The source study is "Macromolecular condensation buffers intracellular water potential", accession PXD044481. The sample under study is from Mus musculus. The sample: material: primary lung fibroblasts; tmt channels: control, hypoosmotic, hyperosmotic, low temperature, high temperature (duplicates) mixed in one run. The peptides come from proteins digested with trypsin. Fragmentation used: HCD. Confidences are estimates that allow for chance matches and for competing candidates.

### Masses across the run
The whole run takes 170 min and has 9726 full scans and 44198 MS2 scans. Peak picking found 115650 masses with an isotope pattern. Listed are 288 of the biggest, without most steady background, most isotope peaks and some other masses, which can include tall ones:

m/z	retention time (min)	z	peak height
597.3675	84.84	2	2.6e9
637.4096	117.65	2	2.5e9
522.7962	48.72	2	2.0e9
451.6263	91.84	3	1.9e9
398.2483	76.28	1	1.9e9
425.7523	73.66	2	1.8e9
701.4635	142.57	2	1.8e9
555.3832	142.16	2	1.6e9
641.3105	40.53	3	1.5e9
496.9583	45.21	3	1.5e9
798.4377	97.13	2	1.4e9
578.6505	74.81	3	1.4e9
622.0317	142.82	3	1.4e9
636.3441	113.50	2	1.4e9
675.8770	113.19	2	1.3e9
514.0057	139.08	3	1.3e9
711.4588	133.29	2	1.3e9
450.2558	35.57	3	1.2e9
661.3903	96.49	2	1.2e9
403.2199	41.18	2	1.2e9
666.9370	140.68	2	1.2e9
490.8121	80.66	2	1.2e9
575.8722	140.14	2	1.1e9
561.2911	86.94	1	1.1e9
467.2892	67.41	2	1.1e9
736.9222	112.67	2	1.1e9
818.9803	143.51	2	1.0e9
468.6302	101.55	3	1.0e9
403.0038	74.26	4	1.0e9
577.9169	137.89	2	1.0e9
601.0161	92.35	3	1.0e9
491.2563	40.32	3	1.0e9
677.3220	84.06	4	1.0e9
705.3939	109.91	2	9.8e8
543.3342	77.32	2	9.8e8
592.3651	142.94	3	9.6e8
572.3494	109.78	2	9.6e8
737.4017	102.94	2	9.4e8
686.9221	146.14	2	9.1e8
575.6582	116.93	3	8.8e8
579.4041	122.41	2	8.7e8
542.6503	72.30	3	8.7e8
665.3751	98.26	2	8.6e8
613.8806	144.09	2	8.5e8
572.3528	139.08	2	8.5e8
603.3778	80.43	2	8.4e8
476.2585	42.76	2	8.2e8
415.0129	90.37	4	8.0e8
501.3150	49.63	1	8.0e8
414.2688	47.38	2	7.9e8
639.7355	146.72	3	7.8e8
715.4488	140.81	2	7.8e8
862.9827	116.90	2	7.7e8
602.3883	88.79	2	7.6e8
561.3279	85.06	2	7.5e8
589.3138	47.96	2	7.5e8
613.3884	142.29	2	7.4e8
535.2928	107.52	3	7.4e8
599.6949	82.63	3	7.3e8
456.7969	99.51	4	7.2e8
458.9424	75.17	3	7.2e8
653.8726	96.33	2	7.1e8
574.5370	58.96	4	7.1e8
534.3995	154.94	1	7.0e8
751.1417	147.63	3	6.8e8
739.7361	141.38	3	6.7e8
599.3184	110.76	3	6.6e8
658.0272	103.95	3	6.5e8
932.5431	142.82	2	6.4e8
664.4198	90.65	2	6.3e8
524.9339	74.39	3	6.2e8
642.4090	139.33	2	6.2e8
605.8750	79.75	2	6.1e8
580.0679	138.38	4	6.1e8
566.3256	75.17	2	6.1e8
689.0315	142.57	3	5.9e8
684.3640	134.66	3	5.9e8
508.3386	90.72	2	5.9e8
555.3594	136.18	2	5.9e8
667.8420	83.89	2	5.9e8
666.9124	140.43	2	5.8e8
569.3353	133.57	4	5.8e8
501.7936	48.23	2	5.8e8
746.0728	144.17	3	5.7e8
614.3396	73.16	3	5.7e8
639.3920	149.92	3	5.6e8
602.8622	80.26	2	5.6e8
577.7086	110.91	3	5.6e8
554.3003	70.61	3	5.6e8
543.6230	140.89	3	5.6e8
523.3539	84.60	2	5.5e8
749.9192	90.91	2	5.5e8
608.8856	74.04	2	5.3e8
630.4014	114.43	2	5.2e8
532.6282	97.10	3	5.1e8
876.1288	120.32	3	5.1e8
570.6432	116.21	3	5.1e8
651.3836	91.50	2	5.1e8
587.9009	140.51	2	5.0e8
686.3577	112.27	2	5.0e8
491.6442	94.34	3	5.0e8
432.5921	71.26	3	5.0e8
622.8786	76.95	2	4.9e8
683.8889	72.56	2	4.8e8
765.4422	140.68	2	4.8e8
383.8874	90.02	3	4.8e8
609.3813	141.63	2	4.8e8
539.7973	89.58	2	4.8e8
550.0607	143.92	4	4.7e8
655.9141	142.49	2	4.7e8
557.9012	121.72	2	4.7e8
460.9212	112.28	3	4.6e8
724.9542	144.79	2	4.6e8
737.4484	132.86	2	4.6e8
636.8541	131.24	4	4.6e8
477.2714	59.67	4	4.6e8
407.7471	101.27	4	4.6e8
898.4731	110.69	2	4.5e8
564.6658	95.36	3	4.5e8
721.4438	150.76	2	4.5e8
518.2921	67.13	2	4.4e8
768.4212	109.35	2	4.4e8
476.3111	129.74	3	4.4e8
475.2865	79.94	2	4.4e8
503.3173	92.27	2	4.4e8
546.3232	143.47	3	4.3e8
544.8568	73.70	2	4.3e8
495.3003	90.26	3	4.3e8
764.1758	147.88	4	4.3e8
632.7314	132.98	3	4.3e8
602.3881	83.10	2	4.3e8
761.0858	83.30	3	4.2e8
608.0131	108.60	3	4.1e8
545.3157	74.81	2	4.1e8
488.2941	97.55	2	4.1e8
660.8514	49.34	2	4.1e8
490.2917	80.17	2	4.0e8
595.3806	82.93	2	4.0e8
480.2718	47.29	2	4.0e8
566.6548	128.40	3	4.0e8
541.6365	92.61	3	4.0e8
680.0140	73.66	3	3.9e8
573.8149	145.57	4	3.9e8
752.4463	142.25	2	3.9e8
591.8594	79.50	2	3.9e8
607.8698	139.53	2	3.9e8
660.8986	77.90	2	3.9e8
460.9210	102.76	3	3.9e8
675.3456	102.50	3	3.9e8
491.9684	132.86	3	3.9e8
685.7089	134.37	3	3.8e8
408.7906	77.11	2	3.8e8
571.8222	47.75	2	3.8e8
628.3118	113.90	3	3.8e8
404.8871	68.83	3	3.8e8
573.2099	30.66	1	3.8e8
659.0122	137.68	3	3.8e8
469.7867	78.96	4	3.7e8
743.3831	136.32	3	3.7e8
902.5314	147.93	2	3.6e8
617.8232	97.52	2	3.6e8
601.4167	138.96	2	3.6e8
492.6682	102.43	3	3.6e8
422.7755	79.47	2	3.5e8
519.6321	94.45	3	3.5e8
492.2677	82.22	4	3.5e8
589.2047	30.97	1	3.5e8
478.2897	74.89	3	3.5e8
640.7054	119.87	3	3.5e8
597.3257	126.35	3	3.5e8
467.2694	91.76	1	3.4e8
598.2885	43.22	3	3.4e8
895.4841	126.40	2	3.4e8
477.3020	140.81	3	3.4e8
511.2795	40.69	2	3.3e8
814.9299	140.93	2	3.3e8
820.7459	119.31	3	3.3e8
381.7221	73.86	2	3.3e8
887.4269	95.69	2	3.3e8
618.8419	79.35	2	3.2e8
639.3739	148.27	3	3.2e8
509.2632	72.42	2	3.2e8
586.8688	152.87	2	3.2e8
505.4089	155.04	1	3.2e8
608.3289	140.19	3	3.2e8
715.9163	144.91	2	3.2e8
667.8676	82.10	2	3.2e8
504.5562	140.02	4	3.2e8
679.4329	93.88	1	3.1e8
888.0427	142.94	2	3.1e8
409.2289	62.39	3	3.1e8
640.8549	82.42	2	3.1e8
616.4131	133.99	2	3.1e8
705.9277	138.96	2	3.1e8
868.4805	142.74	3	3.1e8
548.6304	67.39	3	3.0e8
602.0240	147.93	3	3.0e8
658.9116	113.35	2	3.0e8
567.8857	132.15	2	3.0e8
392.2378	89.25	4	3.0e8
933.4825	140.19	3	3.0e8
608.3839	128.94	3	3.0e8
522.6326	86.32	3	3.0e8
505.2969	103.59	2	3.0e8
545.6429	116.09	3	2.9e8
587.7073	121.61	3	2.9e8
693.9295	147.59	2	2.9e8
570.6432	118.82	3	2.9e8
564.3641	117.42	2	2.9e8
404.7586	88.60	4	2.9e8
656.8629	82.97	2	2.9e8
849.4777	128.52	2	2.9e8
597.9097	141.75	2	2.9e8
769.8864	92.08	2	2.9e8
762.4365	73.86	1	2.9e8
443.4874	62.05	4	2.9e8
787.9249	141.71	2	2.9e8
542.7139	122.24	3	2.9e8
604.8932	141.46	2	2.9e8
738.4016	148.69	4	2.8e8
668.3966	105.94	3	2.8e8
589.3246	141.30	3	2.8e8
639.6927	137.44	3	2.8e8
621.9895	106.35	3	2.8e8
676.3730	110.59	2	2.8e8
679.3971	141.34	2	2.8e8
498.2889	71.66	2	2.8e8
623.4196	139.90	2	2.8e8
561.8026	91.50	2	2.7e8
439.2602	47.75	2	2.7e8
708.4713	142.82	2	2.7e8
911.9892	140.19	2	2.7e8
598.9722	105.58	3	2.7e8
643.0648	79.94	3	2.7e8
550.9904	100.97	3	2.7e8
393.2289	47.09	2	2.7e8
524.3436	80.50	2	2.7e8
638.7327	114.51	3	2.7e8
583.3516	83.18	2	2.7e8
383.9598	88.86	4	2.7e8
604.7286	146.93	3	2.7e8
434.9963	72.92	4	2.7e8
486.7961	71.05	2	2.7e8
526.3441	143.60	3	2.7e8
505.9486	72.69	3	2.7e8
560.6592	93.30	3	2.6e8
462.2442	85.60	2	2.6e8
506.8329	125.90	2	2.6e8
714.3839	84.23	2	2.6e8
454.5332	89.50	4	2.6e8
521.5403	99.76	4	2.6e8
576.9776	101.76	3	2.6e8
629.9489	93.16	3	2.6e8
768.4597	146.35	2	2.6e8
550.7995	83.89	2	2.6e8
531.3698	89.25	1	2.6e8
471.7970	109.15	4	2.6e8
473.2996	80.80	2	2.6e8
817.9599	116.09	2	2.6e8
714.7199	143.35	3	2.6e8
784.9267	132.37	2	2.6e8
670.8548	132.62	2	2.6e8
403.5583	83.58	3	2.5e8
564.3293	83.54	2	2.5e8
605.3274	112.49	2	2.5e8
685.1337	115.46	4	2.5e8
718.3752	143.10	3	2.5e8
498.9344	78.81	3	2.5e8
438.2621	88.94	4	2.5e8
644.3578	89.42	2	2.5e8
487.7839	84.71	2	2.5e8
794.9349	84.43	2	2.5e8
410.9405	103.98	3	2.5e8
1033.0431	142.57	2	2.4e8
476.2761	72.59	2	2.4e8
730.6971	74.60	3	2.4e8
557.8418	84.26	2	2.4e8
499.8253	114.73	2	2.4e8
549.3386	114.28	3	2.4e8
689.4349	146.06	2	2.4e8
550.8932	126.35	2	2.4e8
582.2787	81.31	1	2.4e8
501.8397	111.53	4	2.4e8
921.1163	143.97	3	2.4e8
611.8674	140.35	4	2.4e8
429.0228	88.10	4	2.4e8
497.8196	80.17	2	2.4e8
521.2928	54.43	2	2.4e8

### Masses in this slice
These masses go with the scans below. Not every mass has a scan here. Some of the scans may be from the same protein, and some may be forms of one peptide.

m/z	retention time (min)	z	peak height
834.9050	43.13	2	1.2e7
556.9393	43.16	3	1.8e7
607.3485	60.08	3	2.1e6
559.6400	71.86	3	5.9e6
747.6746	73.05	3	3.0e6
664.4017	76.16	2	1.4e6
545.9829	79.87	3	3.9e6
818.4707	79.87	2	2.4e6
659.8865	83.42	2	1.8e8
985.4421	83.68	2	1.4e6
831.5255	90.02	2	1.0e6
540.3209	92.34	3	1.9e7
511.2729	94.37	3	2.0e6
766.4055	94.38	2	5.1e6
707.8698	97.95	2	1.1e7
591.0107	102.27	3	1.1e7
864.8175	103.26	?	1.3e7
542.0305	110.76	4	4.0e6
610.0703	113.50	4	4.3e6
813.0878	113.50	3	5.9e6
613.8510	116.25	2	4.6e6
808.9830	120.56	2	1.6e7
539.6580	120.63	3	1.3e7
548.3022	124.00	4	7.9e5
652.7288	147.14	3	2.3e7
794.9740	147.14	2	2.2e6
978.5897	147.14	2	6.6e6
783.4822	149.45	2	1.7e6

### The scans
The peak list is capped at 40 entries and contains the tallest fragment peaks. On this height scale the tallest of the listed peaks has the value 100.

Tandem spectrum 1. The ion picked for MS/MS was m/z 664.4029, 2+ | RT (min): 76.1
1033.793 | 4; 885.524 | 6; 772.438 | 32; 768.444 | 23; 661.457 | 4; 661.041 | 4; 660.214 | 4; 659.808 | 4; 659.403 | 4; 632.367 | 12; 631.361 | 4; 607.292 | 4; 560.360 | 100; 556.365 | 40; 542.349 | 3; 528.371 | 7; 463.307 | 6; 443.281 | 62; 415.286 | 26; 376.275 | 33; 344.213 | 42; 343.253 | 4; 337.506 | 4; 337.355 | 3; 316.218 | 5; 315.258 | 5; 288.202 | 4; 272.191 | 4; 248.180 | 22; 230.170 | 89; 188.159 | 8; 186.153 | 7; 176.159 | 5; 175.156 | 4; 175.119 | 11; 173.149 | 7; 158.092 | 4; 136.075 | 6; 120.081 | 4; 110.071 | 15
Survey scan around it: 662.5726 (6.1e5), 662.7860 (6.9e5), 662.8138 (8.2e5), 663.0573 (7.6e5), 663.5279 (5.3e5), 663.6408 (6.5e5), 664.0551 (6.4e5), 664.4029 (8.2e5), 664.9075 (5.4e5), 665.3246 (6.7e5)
Identified fragments:
m/z 376.28: y1
m/z 463.31: y2
m/z 560.36: y3
m/z 772.44: y5
m/z 885.52: y6
m/z 344.21: b1
m/z 443.28: b2
m/z 556.37: b3
m/z 768.44: b5
m/z 542.35: y3-18
m/z 316.22: a1
m/z 415.29: a2
m/z 528.37: a3
m/z 230.17: whole tag
Call: (+229.16)-NVIPDPSK(+229.16) - high

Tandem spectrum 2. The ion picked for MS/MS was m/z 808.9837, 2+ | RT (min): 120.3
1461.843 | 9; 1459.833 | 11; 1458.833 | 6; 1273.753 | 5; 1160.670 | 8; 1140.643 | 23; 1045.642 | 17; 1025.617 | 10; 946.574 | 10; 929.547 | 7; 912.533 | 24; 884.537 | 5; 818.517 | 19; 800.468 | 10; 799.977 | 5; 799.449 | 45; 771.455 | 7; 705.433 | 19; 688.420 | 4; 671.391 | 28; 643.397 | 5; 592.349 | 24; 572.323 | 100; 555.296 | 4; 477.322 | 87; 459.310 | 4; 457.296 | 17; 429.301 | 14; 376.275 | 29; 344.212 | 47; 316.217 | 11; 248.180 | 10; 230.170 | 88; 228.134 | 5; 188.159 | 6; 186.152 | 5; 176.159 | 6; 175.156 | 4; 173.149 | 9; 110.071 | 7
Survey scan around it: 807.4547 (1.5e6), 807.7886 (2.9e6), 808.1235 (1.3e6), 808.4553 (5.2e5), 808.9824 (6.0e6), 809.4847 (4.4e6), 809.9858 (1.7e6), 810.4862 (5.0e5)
Identified fragments:
m/z 376.28: y1
m/z 477.32: y2
m/z 592.35: y3
m/z 705.43: y4
m/z 818.52: y5
m/z 946.57: y6
m/z 1045.64: y7
m/z 1160.67: y8
m/z 1273.75: y9
m/z 344.21: b1
m/z 457.30: b2
m/z 572.32: b3
m/z 671.39: b4
m/z 799.45: b5
m/z 912.53: b6
m/z 1025.62: b7
m/z 1140.64: b8
m/z 459.31: y2-18
m/z 929.55: y6-17
m/z 555.30: b3-17
m/z 316.22: a1
m/z 429.30: a2
m/z 643.40: a4
m/z 771.46: a5
m/z 884.54: a6
m/z 799.98: precursor-18(2+)
m/z 800.47: precursor-17(2+)
m/z 228.13: int VQ
m/z 230.17: whole tag
Call: (+229.16)-NLDVQLLDTK(+229.16) - high

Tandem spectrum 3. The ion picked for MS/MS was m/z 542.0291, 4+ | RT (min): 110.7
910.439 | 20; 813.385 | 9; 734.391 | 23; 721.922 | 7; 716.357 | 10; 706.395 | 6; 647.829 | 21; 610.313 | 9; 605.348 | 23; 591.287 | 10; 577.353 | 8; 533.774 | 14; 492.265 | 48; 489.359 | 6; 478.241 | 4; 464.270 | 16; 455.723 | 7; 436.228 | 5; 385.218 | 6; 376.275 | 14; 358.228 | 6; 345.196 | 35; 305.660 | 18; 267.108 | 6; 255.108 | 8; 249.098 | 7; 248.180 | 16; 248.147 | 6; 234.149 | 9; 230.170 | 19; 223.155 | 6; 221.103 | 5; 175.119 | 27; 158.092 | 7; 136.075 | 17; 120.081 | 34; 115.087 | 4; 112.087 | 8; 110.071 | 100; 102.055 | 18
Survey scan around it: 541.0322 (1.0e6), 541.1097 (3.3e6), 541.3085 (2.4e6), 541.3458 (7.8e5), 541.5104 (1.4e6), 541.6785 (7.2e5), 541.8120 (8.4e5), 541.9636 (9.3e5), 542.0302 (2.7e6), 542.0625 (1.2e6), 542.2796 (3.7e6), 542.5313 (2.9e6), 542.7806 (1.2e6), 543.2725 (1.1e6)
Identified fragments:
m/z 175.12: y1
m/z 813.39: y7
m/z 910.44: y8
m/z 455.72: y8(2+)
m/z 533.77: y9(2+)
m/z 591.29: y10(2+)
m/z 647.83: y11(2+)
m/z 716.36: y12(2+)
m/z 345.20: b1
m/z 492.27: b2
m/z 605.35: b3
m/z 734.39: b4
m/z 436.23: b5(2+)
m/z 158.09: y1-17
m/z 464.27: a2
m/z 577.35: a3
m/z 706.40: a4
m/z 249.10: int EH-18
m/z 267.11: int EH
m/z 385.22: int LDR
m/z 102.06: immonium E
m/z 110.07: immonium H
m/z 112.09: immonium R-17
m/z 120.08: immonium F
m/z 136.08: immonium Y
m/z 230.17: whole tag
Call: (+229.16)-DFIEHLDRPPGSSYFR - high

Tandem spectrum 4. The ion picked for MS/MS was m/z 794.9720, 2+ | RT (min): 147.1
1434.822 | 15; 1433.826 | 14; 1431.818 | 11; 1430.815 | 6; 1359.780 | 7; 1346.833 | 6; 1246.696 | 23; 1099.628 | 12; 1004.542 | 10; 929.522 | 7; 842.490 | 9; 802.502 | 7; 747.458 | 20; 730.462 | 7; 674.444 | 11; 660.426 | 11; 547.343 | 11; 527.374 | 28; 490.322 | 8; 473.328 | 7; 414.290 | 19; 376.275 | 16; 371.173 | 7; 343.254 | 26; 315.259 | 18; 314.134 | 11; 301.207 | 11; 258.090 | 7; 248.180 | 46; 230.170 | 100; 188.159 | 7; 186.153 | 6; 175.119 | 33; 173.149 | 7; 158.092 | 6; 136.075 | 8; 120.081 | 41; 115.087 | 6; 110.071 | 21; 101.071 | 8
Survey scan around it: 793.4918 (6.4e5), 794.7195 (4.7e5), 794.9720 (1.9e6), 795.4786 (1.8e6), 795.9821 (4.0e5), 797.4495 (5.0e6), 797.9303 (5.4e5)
Identified fragments:
m/z 175.12: y1
m/z 842.49: y7
m/z 929.52: y8
m/z 1099.63: y10
m/z 1246.70: y11
m/z 343.25: b1
m/z 490.32: b2
m/z 547.34: b3
m/z 660.43: b4
m/z 747.46: b5
m/z 1004.54: b7
m/z 158.09: y1-17
m/z 315.26: a1
m/z 371.17: int PC(+57.02)L
m/z 120.08: immonium F
m/z 230.17: whole tag
Call: (+229.16)-LFGLSPC(+57.02)LLALR - high

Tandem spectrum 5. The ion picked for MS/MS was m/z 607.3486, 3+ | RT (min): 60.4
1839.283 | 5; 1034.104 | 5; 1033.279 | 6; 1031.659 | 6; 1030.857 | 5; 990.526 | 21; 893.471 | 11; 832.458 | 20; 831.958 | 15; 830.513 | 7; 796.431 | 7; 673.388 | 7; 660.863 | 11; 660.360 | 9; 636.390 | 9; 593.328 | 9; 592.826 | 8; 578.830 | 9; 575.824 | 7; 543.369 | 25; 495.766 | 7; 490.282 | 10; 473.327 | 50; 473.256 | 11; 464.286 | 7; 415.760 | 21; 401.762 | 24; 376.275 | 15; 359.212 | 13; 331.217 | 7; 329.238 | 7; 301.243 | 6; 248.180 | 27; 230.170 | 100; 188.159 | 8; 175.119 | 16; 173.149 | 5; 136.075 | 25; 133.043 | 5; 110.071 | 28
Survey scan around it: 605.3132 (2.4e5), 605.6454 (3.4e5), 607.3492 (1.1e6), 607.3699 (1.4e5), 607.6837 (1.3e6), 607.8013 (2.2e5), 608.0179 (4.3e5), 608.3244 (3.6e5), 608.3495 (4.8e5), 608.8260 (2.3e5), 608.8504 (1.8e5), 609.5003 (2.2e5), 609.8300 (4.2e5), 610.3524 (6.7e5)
Identified fragments:
m/z 376.28: y1
m/z 473.33: y2
m/z 636.39: y3
m/z 893.47: y5
m/z 990.53: y6
m/z 495.77: y6(2+)
m/z 359.21: b1
m/z 473.26: b2
m/z 830.51: b3
m/z 415.76: b3(2+)
m/z 464.29: b4(2+)
m/z 592.83: b6(2+)
m/z 331.22: a1
m/z 133.04: immonium C(cam)
m/z 136.08: immonium Y
m/z 230.17: whole tag
m/z 593.33: b6(2+) M+1
Call: (+229.16)-ENK(+229.16)PPC(+57.02)YPK(+229.16) - high

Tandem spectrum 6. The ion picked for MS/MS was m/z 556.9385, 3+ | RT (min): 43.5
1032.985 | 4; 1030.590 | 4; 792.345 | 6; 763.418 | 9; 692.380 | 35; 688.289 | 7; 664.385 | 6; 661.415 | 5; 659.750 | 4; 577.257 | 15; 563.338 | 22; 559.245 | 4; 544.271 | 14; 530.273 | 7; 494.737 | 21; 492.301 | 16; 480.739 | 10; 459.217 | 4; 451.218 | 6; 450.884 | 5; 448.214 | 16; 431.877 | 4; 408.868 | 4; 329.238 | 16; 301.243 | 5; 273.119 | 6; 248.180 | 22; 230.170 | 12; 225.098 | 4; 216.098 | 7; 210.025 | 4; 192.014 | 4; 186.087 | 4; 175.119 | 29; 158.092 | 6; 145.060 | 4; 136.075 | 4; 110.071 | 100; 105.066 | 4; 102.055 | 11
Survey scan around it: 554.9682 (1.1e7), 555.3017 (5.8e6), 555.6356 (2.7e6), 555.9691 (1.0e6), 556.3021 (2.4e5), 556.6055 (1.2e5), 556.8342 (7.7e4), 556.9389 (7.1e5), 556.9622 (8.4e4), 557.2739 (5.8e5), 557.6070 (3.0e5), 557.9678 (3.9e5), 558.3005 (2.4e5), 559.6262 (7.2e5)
Identified fragments:
m/z 175.12: y1
m/z 448.21: y4
m/z 577.26: y5
m/z 792.35: y7
m/z 329.24: b1
m/z 492.30: b2
m/z 563.34: b3
m/z 692.38: b4
m/z 763.42: b5
m/z 158.09: y1-17
m/z 273.12: y2-17
m/z 216.10: y4-17(2+)
m/z 559.25: y5-18
m/z 688.29: y6-17
m/z 301.24: a1
m/z 664.39: a4
m/z 186.09: int AN
m/z 102.06: immonium E
m/z 136.08: immonium Y
m/z 230.17: whole tag
Call: (+229.16)-VYAEANSQESADR - high

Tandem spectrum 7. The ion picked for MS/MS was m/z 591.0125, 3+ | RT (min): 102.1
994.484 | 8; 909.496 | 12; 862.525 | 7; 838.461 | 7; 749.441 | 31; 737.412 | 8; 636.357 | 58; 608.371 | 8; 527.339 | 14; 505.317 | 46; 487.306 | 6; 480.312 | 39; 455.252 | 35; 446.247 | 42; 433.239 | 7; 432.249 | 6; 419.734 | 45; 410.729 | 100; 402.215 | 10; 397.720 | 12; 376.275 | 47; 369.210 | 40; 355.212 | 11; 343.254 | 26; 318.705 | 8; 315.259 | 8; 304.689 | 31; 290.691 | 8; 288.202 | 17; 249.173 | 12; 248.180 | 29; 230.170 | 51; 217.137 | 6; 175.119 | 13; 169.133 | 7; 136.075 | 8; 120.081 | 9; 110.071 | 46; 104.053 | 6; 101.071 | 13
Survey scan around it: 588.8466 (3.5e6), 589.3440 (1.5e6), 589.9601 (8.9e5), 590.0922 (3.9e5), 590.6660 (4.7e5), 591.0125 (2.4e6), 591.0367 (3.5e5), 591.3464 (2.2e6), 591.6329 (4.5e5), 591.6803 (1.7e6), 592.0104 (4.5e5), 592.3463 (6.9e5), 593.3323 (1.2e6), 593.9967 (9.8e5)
Identified fragments:
m/z 376.28: y1
m/z 505.32: y2
m/z 636.36: y3
m/z 749.44: y4
m/z 862.53: y5
m/z 343.25: b1
m/z 480.31: b2
m/z 608.37: b3
m/z 304.69: b3(2+)
m/z 737.41: b4
m/z 369.21: b4(2+)
m/z 838.46: b5
m/z 419.73: b5(2+)
m/z 909.50: b6
m/z 455.25: b6(2+)
m/z 487.31: y2-18
m/z 410.73: b5-18(2+)
m/z 446.25: b6-18(2+)
m/z 315.26: a1
m/z 101.07: immonium Q
m/z 104.05: immonium M
m/z 110.07: immonium H
m/z 230.17: whole tag
Call: (+229.16)-IHQETALLMEK(+229.16) - high

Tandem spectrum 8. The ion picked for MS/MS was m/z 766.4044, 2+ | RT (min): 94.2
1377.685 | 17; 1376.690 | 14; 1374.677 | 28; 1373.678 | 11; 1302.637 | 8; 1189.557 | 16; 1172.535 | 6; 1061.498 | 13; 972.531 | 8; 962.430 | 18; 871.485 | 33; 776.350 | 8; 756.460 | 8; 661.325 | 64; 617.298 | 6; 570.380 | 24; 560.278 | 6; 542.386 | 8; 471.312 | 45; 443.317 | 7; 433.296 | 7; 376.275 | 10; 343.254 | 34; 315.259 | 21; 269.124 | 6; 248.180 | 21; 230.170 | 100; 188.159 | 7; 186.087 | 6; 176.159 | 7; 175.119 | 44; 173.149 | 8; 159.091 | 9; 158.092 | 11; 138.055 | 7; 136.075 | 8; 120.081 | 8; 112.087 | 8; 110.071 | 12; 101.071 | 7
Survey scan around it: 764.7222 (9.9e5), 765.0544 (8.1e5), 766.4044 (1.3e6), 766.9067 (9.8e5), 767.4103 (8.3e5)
Identified fragments:
m/z 175.12: y1
m/z 560.28: y5
m/z 661.33: y6
m/z 776.35: y7
m/z 962.43: y8
m/z 1061.50: y9
m/z 1189.56: y10
m/z 343.25: b1
m/z 471.31: b2
m/z 570.38: b3
m/z 756.46: b4
m/z 871.49: b5
m/z 972.53: b6
m/z 158.09: y1-17
m/z 1172.54: y10-17
m/z 315.26: a1
m/z 443.32: a2
m/z 542.39: a3
m/z 186.09: int GQ
m/z 101.07: immonium Q
m/z 112.09: immonium R-17
m/z 159.09: immonium W
m/z 230.17: whole tag
Call: (+229.16)-LQVWDTAGQER - high

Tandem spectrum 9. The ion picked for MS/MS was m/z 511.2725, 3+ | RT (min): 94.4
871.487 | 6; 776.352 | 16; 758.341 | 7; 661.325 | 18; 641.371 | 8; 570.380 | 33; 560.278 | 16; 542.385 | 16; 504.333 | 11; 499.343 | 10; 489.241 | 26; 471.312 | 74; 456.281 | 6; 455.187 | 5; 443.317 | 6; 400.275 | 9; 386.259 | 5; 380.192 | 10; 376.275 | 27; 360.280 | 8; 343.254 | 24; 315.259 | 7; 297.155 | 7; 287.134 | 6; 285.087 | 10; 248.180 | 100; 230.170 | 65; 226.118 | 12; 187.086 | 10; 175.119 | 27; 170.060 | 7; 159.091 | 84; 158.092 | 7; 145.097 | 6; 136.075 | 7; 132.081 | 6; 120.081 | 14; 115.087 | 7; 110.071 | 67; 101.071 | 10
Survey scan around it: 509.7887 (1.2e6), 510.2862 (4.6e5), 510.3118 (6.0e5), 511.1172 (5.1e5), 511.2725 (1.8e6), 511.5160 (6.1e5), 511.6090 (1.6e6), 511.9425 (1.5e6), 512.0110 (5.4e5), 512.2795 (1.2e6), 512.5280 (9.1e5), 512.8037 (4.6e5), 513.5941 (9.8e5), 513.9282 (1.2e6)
The same neutral mass as scan 8, at another charge and at about the same time. Recurring here: scan 8's b1, b2, b3, b5, y1, y5, y6 and y7.
Identified fragments:
m/z 175.12: y1
m/z 489.24: y4
m/z 560.28: y5
m/z 661.33: y6
m/z 776.35: y7
m/z 343.25: b1
m/z 471.31: b2
m/z 570.38: b3
m/z 871.49: b5
m/z 158.09: y1-17
m/z 287.13: y2-17
m/z 758.34: y7-18
m/z 315.26: a1
m/z 443.32: a2
m/z 542.39: a3
m/z 101.07: immonium Q
m/z 159.09: immonium W
m/z 230.17: whole tag
Call: (+229.16)-LQVWDTAGQER - high

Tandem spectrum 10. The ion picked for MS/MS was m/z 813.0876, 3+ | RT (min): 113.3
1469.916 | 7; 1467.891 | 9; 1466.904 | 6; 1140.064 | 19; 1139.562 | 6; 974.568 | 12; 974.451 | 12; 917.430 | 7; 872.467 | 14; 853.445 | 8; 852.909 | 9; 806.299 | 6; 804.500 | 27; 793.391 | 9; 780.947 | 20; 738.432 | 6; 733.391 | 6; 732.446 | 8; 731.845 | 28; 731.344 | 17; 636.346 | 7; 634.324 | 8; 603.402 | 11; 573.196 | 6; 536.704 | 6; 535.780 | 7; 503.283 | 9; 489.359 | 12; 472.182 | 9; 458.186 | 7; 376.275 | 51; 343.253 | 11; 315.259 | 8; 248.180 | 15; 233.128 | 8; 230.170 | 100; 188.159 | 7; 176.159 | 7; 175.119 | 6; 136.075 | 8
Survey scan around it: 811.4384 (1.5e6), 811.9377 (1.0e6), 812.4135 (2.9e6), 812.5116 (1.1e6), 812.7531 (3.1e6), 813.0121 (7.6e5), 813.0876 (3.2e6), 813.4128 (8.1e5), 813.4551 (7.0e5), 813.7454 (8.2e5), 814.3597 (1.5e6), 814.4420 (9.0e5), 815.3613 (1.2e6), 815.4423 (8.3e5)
Identified fragments:
m/z 376.28: y1
m/z 489.36: y2
m/z 603.40: y3
m/z 732.45: y4
m/z 974.57: y6
m/z 343.25: b1
m/z 503.28: b2
m/z 634.32: b3
m/z 733.39: b4
m/z 731.34: b10(2+)
m/z 872.47: b5-17
m/z 315.26: a1
m/z 573.20: int PC(+57.02)EAD
m/z 230.17: whole tag
m/z 731.85: b10(2+) M+1
Call: (+229.16)-LC(+57.02)MVRPC(+57.02)EADLEENIK(+229.16) as its M+2 isotope - high

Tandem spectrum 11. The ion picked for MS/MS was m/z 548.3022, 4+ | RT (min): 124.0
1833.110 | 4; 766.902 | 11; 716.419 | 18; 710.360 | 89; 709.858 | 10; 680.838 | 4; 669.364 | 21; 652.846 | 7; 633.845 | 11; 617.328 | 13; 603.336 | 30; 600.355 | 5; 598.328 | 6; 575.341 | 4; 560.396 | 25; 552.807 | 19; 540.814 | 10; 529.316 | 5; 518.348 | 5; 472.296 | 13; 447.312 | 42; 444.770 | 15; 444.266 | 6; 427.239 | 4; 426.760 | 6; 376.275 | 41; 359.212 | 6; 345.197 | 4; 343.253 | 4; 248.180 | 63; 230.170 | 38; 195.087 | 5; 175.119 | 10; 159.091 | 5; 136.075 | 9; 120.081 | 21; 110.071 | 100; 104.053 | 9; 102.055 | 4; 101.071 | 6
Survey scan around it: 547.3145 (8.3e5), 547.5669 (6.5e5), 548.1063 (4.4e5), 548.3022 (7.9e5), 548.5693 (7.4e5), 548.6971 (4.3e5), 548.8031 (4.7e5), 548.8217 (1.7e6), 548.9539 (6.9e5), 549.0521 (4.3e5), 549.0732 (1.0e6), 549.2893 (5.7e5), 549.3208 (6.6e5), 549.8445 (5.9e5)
Identified fragments:
m/z 376.28: y1
m/z 447.31: y2
m/z 518.35: y3
m/z 540.81: y8(2+)
m/z 598.33: y9(2+)
m/z 633.85: y10(2+)
m/z 669.36: y11(2+)
m/z 359.21: b1
m/z 472.30: b2
m/z 603.34: b3
m/z 716.42: b4
m/z 427.24: b5(2+)
m/z 680.84: b10(2+)
m/z 575.34: a3
m/z 101.07: immonium Q
m/z 102.06: immonium E
m/z 104.05: immonium M
m/z 110.07: immonium H
m/z 230.17: whole tag
Call: (+229.16)-ELMLHAADVEALQAAK(+229.16), carrying a sodium ion in place of a proton (+21.982 Da) at an undetermined site - fairly high

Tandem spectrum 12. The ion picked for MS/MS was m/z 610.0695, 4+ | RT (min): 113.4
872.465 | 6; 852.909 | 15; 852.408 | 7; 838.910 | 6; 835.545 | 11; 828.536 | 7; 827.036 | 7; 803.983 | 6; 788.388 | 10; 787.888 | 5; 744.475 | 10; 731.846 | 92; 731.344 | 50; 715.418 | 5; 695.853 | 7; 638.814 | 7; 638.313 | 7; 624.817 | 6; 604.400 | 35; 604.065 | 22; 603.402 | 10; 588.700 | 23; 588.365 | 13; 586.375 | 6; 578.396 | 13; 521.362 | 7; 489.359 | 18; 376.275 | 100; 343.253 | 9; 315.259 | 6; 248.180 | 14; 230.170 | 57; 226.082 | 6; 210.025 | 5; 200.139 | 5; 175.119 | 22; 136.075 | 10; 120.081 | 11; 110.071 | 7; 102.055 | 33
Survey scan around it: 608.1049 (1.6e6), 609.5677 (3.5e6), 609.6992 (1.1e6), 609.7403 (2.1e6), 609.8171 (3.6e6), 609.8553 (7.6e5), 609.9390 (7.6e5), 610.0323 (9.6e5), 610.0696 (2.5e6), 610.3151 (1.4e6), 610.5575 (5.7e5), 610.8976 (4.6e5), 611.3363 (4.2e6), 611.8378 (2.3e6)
Identified fragments:
m/z 376.28: y1
m/z 489.36: y2
m/z 603.40: y3
m/z 343.25: b1
m/z 638.31: b8(2+)
m/z 731.34: b10(2+)
m/z 787.89: b11(2+)
m/z 852.41: b12(2+)
m/z 586.38: y3-17
m/z 715.42: y4-17
m/z 872.47: b5-17
m/z 315.26: a1
m/z 102.06: immonium E
m/z 230.17: whole tag
m/z 604.40: y3 M+1
m/z 638.81: b8(2+) M+1
m/z 731.85: b10(2+) M+1
m/z 788.39: b11(2+) M+1
m/z 852.91: b12(2+) M+1
Call: (+229.16)-LC(+57.02)MVRPC(+57.02)EADLEENIK(+229.16) as its M+2 isotope - high

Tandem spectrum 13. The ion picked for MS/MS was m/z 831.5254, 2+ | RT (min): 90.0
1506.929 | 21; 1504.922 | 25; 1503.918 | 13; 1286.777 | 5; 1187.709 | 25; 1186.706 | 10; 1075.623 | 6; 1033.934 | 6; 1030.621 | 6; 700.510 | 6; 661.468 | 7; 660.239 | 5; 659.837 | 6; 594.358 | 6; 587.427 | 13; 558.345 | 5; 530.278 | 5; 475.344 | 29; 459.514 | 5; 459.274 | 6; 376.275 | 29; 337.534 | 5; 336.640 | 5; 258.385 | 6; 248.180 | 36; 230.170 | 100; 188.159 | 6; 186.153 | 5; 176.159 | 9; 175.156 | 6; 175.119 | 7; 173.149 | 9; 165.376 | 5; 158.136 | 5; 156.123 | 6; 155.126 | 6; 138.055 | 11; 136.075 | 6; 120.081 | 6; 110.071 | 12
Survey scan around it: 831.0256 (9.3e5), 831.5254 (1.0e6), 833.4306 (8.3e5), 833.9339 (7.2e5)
Identified fragments:
m/z 376.28: y1
m/z 475.34: y2
m/z 587.43: b1
m/z 700.51: b2
m/z 1186.71: b6
m/z 230.17: whole tag
m/z 1187.71: b6 M+1
Call: (+229.16)-K(+229.16)LLEEDVK(+229.16) as its M+1 isotope - high

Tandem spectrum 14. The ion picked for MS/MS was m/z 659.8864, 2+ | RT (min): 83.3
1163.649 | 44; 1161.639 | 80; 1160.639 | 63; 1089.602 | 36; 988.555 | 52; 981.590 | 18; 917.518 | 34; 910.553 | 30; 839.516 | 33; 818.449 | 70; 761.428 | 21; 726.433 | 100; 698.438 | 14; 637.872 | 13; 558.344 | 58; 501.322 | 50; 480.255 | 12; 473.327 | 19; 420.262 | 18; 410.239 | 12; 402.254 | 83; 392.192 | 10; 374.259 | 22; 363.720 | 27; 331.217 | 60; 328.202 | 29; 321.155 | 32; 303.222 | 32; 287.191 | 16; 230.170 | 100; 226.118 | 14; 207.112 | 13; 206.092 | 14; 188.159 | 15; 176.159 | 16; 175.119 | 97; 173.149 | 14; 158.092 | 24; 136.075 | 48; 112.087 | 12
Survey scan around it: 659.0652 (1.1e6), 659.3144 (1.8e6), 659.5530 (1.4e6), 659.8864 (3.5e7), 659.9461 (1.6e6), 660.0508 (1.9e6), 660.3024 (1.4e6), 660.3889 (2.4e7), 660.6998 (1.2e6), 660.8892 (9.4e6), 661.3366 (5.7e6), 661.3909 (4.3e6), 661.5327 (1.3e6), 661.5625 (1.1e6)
Identified fragments:
m/z 175.12: y1
m/z 480.26: y4
m/z 761.43: y7
m/z 818.45: y8
m/z 917.52: y9
m/z 988.56: y10
m/z 331.22: b1
m/z 402.25: b2
m/z 501.32: b3
m/z 558.34: b4
m/z 726.43: b6
m/z 839.52: b7
m/z 910.55: b8
m/z 981.59: b9
m/z 158.09: y1-17
m/z 321.16: y2-17
m/z 392.19: y3-17
m/z 303.22: a1
m/z 374.26: a2
m/z 473.33: a3
m/z 698.44: a6
m/z 226.12: int GPA
m/z 112.09: immonium R-17
m/z 136.08: immonium Y
m/z 230.17: whole tag
Call: (+229.16)-TAVGPALAAYR - high

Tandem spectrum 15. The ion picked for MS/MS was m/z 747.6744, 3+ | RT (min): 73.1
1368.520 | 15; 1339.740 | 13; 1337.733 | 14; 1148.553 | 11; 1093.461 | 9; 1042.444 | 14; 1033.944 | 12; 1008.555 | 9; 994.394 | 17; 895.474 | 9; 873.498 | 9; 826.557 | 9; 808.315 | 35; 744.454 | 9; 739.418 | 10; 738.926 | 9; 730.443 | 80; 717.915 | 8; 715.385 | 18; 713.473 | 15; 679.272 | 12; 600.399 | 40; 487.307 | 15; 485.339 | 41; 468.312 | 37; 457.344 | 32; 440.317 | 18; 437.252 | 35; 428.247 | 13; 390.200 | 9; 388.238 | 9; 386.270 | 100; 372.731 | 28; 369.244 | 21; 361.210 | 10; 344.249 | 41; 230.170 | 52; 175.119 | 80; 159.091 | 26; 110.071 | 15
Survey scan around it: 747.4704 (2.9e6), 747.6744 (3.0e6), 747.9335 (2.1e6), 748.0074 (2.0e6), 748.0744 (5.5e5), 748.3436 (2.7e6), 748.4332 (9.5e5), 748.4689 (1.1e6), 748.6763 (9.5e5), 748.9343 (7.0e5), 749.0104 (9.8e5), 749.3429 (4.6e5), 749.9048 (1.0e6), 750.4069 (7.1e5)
Identified fragments:
m/z 175.12: y1
m/z 744.45: y4
m/z 372.73: y4(2+)
m/z 873.50: y5
m/z 437.25: y5(2+)
m/z 1148.55: y7
m/z 390.20: b1
m/z 679.27: b3
m/z 808.32: b4
m/z 994.39: b5
m/z 1093.46: b6
m/z 1368.52: b8
m/z 1033.94: b12(2+)
m/z 428.25: y5-18(2+)
m/z 159.09: immonium W
m/z 230.17: whole tag
Call: (+229.16)-C(+57.02)C(+57.02)EEWVC(+57.02)DEPK(+229.16)DR - high

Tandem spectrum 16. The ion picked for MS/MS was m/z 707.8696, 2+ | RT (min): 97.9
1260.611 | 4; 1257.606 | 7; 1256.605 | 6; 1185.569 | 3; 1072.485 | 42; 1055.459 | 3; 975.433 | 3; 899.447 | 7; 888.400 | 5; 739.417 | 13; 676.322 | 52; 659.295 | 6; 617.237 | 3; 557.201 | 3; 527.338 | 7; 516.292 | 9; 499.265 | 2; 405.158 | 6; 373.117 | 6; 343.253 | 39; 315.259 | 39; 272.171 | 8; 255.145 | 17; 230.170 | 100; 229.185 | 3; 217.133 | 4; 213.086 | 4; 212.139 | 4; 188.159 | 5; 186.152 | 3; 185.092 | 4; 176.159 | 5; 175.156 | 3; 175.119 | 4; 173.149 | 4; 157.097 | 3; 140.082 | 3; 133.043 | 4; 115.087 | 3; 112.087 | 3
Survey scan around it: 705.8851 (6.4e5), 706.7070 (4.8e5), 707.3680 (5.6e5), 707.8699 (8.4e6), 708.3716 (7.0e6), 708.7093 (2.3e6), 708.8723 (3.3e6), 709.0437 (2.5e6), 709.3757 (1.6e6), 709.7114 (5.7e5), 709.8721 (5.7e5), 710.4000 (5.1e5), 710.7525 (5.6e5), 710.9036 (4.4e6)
Identified fragments:
m/z 175.12: y1
m/z 272.17: y2
m/z 516.29: y4
m/z 676.32: y5
m/z 888.40: y7
m/z 975.43: y8
m/z 1072.49: y9
m/z 343.25: b1
m/z 527.34: b3
m/z 739.42: b5
m/z 899.45: b6
m/z 255.15: y2-17
m/z 499.27: y4-17
m/z 659.30: y5-17
m/z 1055.46: y9-17
m/z 315.26: a1
m/z 157.10: int PS-28
m/z 185.09: int PS
m/z 213.09: int PD
m/z 373.12: int PDC(+57.02)
m/z 405.16: int C(+57.02)PF
m/z 557.20: int PSPDC(+57.02)
m/z 617.24: int PDC(+57.02)PF
m/z 112.09: immonium R-17
m/z 133.04: immonium C(cam)
m/z 230.17: whole tag
Call: (+229.16)-LPSPDC(+57.02)PFPR - high

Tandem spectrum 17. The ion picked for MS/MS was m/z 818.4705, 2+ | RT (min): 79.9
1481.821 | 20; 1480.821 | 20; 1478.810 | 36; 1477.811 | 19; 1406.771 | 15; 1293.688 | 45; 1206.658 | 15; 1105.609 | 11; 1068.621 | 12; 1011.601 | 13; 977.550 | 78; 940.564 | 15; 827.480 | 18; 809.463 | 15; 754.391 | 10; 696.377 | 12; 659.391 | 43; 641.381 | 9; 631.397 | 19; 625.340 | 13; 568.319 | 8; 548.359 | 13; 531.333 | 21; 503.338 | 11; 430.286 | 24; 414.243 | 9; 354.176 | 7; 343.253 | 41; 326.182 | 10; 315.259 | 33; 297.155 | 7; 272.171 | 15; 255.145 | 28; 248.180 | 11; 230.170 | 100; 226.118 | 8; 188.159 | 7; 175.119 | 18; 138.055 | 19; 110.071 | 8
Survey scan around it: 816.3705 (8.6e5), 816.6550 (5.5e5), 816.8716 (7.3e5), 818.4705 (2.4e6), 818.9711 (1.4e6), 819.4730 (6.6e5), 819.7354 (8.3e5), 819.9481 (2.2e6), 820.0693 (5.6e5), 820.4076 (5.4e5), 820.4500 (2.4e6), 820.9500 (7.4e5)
Identified fragments:
m/z 175.12: y1
m/z 272.17: y2
m/z 414.24: y4
m/z 568.32: y6
m/z 625.34: y7
m/z 696.38: y8
m/z 809.46: y9
m/z 977.55: y11
m/z 1105.61: y12
m/z 1206.66: y13
m/z 1293.69: y14
m/z 343.25: b1
m/z 430.29: b2
m/z 531.33: b3
m/z 659.39: b4
m/z 827.48: b6
m/z 940.56: b7
m/z 1011.60: b8
m/z 1068.62: b9
m/z 255.15: y2-17
m/z 326.18: y3-17
m/z 641.38: b4-18
m/z 315.26: a1
m/z 503.34: a3
m/z 631.40: a4
m/z 226.12: int QP
m/z 297.16: int QPA
m/z 230.17: whole tag
Call: (+229.16)-LSTQPALAGPGAAPR - high

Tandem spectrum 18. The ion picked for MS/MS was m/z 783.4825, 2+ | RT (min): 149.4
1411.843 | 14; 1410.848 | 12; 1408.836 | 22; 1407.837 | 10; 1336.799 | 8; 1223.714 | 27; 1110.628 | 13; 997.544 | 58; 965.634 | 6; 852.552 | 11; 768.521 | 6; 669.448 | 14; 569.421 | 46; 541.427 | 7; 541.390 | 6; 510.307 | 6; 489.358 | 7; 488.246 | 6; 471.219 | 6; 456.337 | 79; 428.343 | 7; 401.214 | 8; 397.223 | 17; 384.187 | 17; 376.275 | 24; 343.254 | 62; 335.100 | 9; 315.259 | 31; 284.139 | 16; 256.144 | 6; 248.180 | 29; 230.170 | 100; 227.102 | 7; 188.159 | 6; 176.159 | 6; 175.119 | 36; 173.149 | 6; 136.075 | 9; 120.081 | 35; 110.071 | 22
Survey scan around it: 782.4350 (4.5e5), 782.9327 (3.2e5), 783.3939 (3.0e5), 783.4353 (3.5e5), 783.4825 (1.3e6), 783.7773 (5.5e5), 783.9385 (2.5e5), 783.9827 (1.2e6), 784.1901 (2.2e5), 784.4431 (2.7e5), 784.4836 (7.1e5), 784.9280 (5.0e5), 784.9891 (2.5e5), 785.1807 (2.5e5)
Identified fragments:
m/z 175.12: y1
m/z 401.21: y3
m/z 488.25: y4
m/z 997.54: y8
m/z 1110.63: y9
m/z 1223.71: y10
m/z 343.25: b1
m/z 456.34: b2
m/z 569.42: b3
m/z 852.55: b5
m/z 965.63: b6
m/z 384.19: y3-17
m/z 471.22: y4-17
m/z 315.26: a1
m/z 428.34: a2
m/z 541.43: a3
m/z 227.10: int PE
m/z 256.14: int PW-28
m/z 284.14: int PW
m/z 397.22: int IPW
m/z 510.31: int LIPW
m/z 230.17: whole tag
Call: (+229.16)-ILIPWLLSPER - high

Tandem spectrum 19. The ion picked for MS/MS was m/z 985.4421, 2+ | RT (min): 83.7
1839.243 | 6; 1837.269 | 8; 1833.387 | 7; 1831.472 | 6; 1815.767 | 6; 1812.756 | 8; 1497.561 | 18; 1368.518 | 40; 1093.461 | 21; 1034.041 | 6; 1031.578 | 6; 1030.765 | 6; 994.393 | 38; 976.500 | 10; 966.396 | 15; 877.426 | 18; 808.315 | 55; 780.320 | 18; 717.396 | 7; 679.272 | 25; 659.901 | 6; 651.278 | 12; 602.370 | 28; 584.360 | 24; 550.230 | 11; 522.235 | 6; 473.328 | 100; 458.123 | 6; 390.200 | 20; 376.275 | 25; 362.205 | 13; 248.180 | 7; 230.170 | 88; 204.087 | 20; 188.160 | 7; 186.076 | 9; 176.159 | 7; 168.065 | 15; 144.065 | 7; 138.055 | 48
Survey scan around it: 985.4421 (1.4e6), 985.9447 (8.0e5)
Compared with scan 15, this peptide measures about 271.13 Da lighter. Recurring here: scan 15's b1, b3, b4, b5, b6 and b8. Shifted by that mass: that scan's y4 to 473.33 (y2 here), y5 to 602.37 (y3 here), y7 to 877.43 (y5 here).
Identified fragments:
m/z 376.28: y1
m/z 473.33: y2
m/z 602.37: y3
m/z 717.40: y4
m/z 877.43: y5
m/z 976.50: y6
m/z 390.20: b1
m/z 550.23: b2
m/z 679.27: b3
m/z 808.32: b4
m/z 994.39: b5
m/z 1093.46: b6
m/z 1368.52: b8
m/z 1497.56: b9
m/z 584.36: y3-18
m/z 362.21: a1
m/z 522.24: a2
m/z 651.28: a3
m/z 780.32: a4
m/z 966.40: a5
m/z 230.17: whole tag
Call: (+229.16)-C(+57.02)C(+57.02)EEWVC(+57.02)DEPK(+229.16) - high

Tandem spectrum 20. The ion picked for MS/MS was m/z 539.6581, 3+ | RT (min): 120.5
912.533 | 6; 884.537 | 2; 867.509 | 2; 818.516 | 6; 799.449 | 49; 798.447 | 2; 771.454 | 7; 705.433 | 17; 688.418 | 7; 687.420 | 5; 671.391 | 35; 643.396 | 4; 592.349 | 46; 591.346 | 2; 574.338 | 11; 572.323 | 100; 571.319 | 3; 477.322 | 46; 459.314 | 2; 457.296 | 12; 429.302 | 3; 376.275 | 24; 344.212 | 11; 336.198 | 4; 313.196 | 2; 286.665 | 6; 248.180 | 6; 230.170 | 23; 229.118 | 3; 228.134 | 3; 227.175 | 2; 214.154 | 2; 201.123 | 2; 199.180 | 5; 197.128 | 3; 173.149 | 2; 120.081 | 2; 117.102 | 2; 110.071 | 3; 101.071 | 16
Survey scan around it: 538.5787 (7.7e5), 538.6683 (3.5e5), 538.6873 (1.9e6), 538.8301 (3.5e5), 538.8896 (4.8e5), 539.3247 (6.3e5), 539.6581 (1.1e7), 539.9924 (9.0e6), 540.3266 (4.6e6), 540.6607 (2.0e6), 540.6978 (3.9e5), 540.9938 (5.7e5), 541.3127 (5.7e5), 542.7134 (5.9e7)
The same neutral mass as scan 2, in a different charge state and at about the same time. Shared peaks include scan 2's b4, b5, b6, y1, y2, y3, y4 and y5.
Identified fragments:
m/z 376.28: y1
m/z 477.32: y2
m/z 592.35: y3
m/z 705.43: y4
m/z 818.52: y5
m/z 344.21: b1
m/z 457.30: b2
m/z 572.32: b3
m/z 671.39: b4
m/z 799.45: b5
m/z 912.53: b6
m/z 459.31: y2-18
m/z 574.34: y3-18
m/z 687.42: y4-18
m/z 429.30: a2
m/z 643.40: a4
m/z 771.45: a5
m/z 884.54: a6
m/z 199.18: int LL-28
m/z 201.12: int LD-28
m/z 227.18: int LL
m/z 228.13: int VQ
m/z 229.12: int LD
m/z 101.07: immonium Q
m/z 230.17: whole tag
Call: (+229.16)-NLDVQLLDTK(+229.16) - high

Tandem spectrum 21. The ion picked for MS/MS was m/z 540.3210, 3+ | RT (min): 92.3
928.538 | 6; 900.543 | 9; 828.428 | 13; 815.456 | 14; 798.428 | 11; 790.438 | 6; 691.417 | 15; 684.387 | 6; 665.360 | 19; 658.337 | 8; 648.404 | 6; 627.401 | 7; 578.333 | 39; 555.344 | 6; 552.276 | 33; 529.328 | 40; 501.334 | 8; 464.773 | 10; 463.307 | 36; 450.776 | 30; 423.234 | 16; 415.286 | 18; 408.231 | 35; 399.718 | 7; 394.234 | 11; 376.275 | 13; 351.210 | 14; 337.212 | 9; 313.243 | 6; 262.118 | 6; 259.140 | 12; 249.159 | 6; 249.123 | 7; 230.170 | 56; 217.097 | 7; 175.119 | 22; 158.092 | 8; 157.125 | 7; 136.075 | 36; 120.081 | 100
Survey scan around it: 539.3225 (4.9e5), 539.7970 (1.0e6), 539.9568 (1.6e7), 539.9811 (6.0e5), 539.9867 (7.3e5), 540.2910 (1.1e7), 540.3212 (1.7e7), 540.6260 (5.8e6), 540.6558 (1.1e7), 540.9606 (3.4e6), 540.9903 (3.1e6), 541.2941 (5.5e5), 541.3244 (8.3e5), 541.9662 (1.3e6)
Identified fragments:
m/z 376.28: y1
m/z 463.31: y2
m/z 578.33: y3
m/z 691.42: y4
m/z 351.21: b4(2+)
m/z 815.46: b5
m/z 408.23: b5(2+)
m/z 928.54: b6
m/z 464.77: b6(2+)
m/z 555.34: b3-17
m/z 684.39: b4-17
m/z 798.43: b5-17
m/z 399.72: b5-17(2+)
m/z 900.54: a6
m/z 230.17: whole tag
Call: (+229.16)-RSVENLLDSK(+229.16) - high

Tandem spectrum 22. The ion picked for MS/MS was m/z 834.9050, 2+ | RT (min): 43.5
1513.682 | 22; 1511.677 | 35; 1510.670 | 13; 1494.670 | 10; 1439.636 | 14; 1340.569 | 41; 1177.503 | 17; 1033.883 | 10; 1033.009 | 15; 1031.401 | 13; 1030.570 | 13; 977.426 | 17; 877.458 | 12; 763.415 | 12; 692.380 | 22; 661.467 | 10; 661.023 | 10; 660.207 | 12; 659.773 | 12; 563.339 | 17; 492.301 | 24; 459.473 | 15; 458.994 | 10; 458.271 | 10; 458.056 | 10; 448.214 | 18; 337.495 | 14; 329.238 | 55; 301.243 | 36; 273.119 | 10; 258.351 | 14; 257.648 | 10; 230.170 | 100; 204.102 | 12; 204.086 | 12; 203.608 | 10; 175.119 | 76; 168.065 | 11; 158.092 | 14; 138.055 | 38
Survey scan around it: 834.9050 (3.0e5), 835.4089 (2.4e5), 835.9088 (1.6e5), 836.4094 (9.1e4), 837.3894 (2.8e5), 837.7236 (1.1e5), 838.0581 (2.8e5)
The same neutral mass as scan 6, at another charge and at about the same time. The peaks in common include that scan's b1, b2, b3, b4, b5, y1 and y4.
Identified fragments:
m/z 175.12: y1
m/z 448.21: y4
m/z 977.43: y9
m/z 1177.50: y11
m/z 1340.57: y12
m/z 329.24: b1
m/z 492.30: b2
m/z 563.34: b3
m/z 692.38: b4
m/z 763.42: b5
m/z 877.46: b6
m/z 158.09: y1-17
m/z 273.12: y2-17
m/z 301.24: a1
m/z 230.17: whole tag
Call: (+229.16)-VYAEANSQESADR - high

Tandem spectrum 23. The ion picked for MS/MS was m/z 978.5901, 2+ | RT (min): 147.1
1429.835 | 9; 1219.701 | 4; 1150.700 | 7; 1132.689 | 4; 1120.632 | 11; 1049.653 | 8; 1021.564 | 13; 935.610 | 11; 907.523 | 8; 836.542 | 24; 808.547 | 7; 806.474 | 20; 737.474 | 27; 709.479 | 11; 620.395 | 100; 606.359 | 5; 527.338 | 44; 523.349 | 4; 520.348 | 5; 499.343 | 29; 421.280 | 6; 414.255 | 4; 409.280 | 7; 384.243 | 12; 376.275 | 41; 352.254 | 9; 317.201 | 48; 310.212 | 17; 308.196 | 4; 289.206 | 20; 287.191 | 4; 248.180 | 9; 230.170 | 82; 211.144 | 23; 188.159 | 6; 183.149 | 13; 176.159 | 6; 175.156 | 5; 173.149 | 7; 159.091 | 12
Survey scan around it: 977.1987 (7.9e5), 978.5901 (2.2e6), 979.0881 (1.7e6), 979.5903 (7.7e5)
Identified fragments:
m/z 376.28: y1
m/z 620.40: y3
m/z 806.47: y4
m/z 907.52: y5
m/z 1021.56: y6
m/z 1120.63: y7
m/z 1219.70: y8
m/z 1429.84: y10
m/z 317.20: b1
m/z 414.26: b2
m/z 527.34: b3
m/z 737.47: b5
m/z 836.54: b6
m/z 935.61: b7
m/z 1049.65: b8
m/z 1150.70: b9
m/z 1132.69: b9-18
m/z 289.21: a1
m/z 499.34: a3
m/z 709.48: a5
m/z 808.55: a6
m/z 183.15: int PL-28
m/z 211.14: int PL
m/z 308.20: int PLP
m/z 310.21: int PLV
m/z 409.28: int PLVV
m/z 421.28: int PLPL
m/z 520.35: int PLPLV
m/z 159.09: immonium W
m/z 230.17: whole tag
Call: (+229.16)-SPLPLVVNTWPFK(+229.16) - high

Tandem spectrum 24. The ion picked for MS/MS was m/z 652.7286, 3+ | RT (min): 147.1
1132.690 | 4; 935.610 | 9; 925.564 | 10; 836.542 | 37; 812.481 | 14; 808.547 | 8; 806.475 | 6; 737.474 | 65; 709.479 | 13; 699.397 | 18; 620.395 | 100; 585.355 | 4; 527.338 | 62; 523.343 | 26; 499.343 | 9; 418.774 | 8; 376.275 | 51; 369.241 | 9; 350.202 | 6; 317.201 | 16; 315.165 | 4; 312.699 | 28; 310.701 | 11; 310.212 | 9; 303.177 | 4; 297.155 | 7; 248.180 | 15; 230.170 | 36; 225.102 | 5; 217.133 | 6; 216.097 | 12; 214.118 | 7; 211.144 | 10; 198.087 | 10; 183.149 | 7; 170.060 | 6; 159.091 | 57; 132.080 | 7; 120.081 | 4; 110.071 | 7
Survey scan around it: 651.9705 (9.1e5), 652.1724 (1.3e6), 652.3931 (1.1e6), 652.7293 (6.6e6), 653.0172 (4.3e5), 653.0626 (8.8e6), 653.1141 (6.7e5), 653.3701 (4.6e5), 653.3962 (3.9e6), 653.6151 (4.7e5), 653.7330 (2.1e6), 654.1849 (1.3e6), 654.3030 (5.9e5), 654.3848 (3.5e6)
Same neutral mass as scan 23, in a different charge state and at about the same time. Shared peaks include that scan's b1, b3, b5, b6, b7, y1, y3 and y4.
Identified fragments:
m/z 376.28: y1
m/z 523.34: y2
m/z 620.40: y3
m/z 310.70: y3(2+)
m/z 806.48: y4
m/z 317.20: b1
m/z 527.34: b3
m/z 737.47: b5
m/z 836.54: b6
m/z 935.61: b7
m/z 1132.69: b9-18
m/z 499.34: a3
m/z 709.48: a5
m/z 808.55: a6
m/z 183.15: int PL-28
m/z 198.09: int NT-18
m/z 211.14: int PL
m/z 214.12: int VN
m/z 216.10: int NT
m/z 297.16: int VNT-18
m/z 310.21: int PLV
m/z 315.17: int VNT
m/z 120.08: immonium F
m/z 159.09: immonium W
m/z 230.17: whole tag
Call: (+229.16)-SPLPLVVNTWPFK(+229.16) - high

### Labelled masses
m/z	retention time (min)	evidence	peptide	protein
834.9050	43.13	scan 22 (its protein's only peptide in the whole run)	(+229.16)-VYAEANSQESADR	Pgm3 (rests on one peptide)
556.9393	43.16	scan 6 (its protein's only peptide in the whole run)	(+229.16)-VYAEANSQESADR	Pgm3 (rests on one peptide)
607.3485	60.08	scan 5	(+229.16)-ENK(+229.16)PPC(+57.02)YPK(+229.16)	Usp8
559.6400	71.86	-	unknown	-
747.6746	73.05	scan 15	(+229.16)-C(+57.02)C(+57.02)EEWVC(+57.02)DEPK(+229.16)DR	Ccn2
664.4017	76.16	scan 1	(+229.16)-NVIPDPSK(+229.16)	Aga
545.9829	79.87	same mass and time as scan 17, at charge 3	(+229.16)-LSTQPALAGPGAAPR	Usp8
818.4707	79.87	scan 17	(+229.16)-LSTQPALAGPGAAPR	Usp8
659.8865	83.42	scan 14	(+229.16)-TAVGPALAAYR	Ccn2
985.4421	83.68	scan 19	(+229.16)-C(+57.02)C(+57.02)EEWVC(+57.02)DEPK(+229.16)	Ccn2
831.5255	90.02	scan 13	(+229.16)-K(+229.16)LLEEDVK(+229.16) as its M+1 isotope	Tpr
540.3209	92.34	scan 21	(+229.16)-RSVENLLDSK(+229.16)	Usp8
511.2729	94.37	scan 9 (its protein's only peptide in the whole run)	(+229.16)-LQVWDTAGQER	Rab13 (rests on one peptide)
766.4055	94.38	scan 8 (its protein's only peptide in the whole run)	(+229.16)-LQVWDTAGQER	Rab13 (rests on one peptide)
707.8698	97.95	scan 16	(+229.16)-LPSPDC(+57.02)PFPR	Ccn2
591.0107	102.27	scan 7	(+229.16)-IHQETALLMEK(+229.16)	Usp8
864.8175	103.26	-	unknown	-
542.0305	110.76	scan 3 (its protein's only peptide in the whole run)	(+229.16)-DFIEHLDRPPGSSYFR	Rabl6 (rests on one peptide)
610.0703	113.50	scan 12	(+229.16)-LC(+57.02)MVRPC(+57.02)EADLEENIK(+229.16) as its M+2 isotope	Ccn2
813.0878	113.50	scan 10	(+229.16)-LC(+57.02)MVRPC(+57.02)EADLEENIK(+229.16) as its M+2 isotope	Ccn2
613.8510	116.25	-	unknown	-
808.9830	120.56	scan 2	(+229.16)-NLDVQLLDTK(+229.16)	Tpr
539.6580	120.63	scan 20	(+229.16)-NLDVQLLDTK(+229.16)	Tpr
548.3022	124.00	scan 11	(+229.16)-ELMLHAADVEALQAAK(+229.16) + a sodium ion in place of a proton (+21.982 Da) (site open)	Tpr
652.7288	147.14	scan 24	(+229.16)-SPLPLVVNTWPFK(+229.16)	Aga
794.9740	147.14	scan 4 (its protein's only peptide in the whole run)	(+229.16)-LFGLSPC(+57.02)LLALR	Mrm1 (rests on one peptide)
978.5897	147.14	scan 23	(+229.16)-SPLPLVVNTWPFK(+229.16)	Aga
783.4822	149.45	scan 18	(+229.16)-ILIPWLLSPER	Atl1

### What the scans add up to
- Scans 1, 23 and 24: 2 peptides of N(4)-(beta-N-acetylglucosaminyl)-L-asparaginase (Aga, Q64191). These scans cover residues 25-37 and 170-177 of its 346 residues.
- Scans 2, 11, 13 and 20: 3 peptides of Nucleoprotein TPR (Tpr, F6ZDS4). These scans cover residues 942-951, 1159-1174 and 1400-1407 of its 2431 residues.
- Scans 5, 7, 17 and 21: 4 peptides of Ubiquitin carboxyl-terminal hydrolase 8 (Usp8, Q80U87). These scans cover residues 152-161, 374-388, 459-469 and 705-713 of its 1080 residues.
- Scans 10, 12, 14, 15, 16 and 19: 5 peptides of CCN family member 2 (Ccn2, P29268). These scans cover residues 142-151, 159-182 and 235-250 of its 348 residues.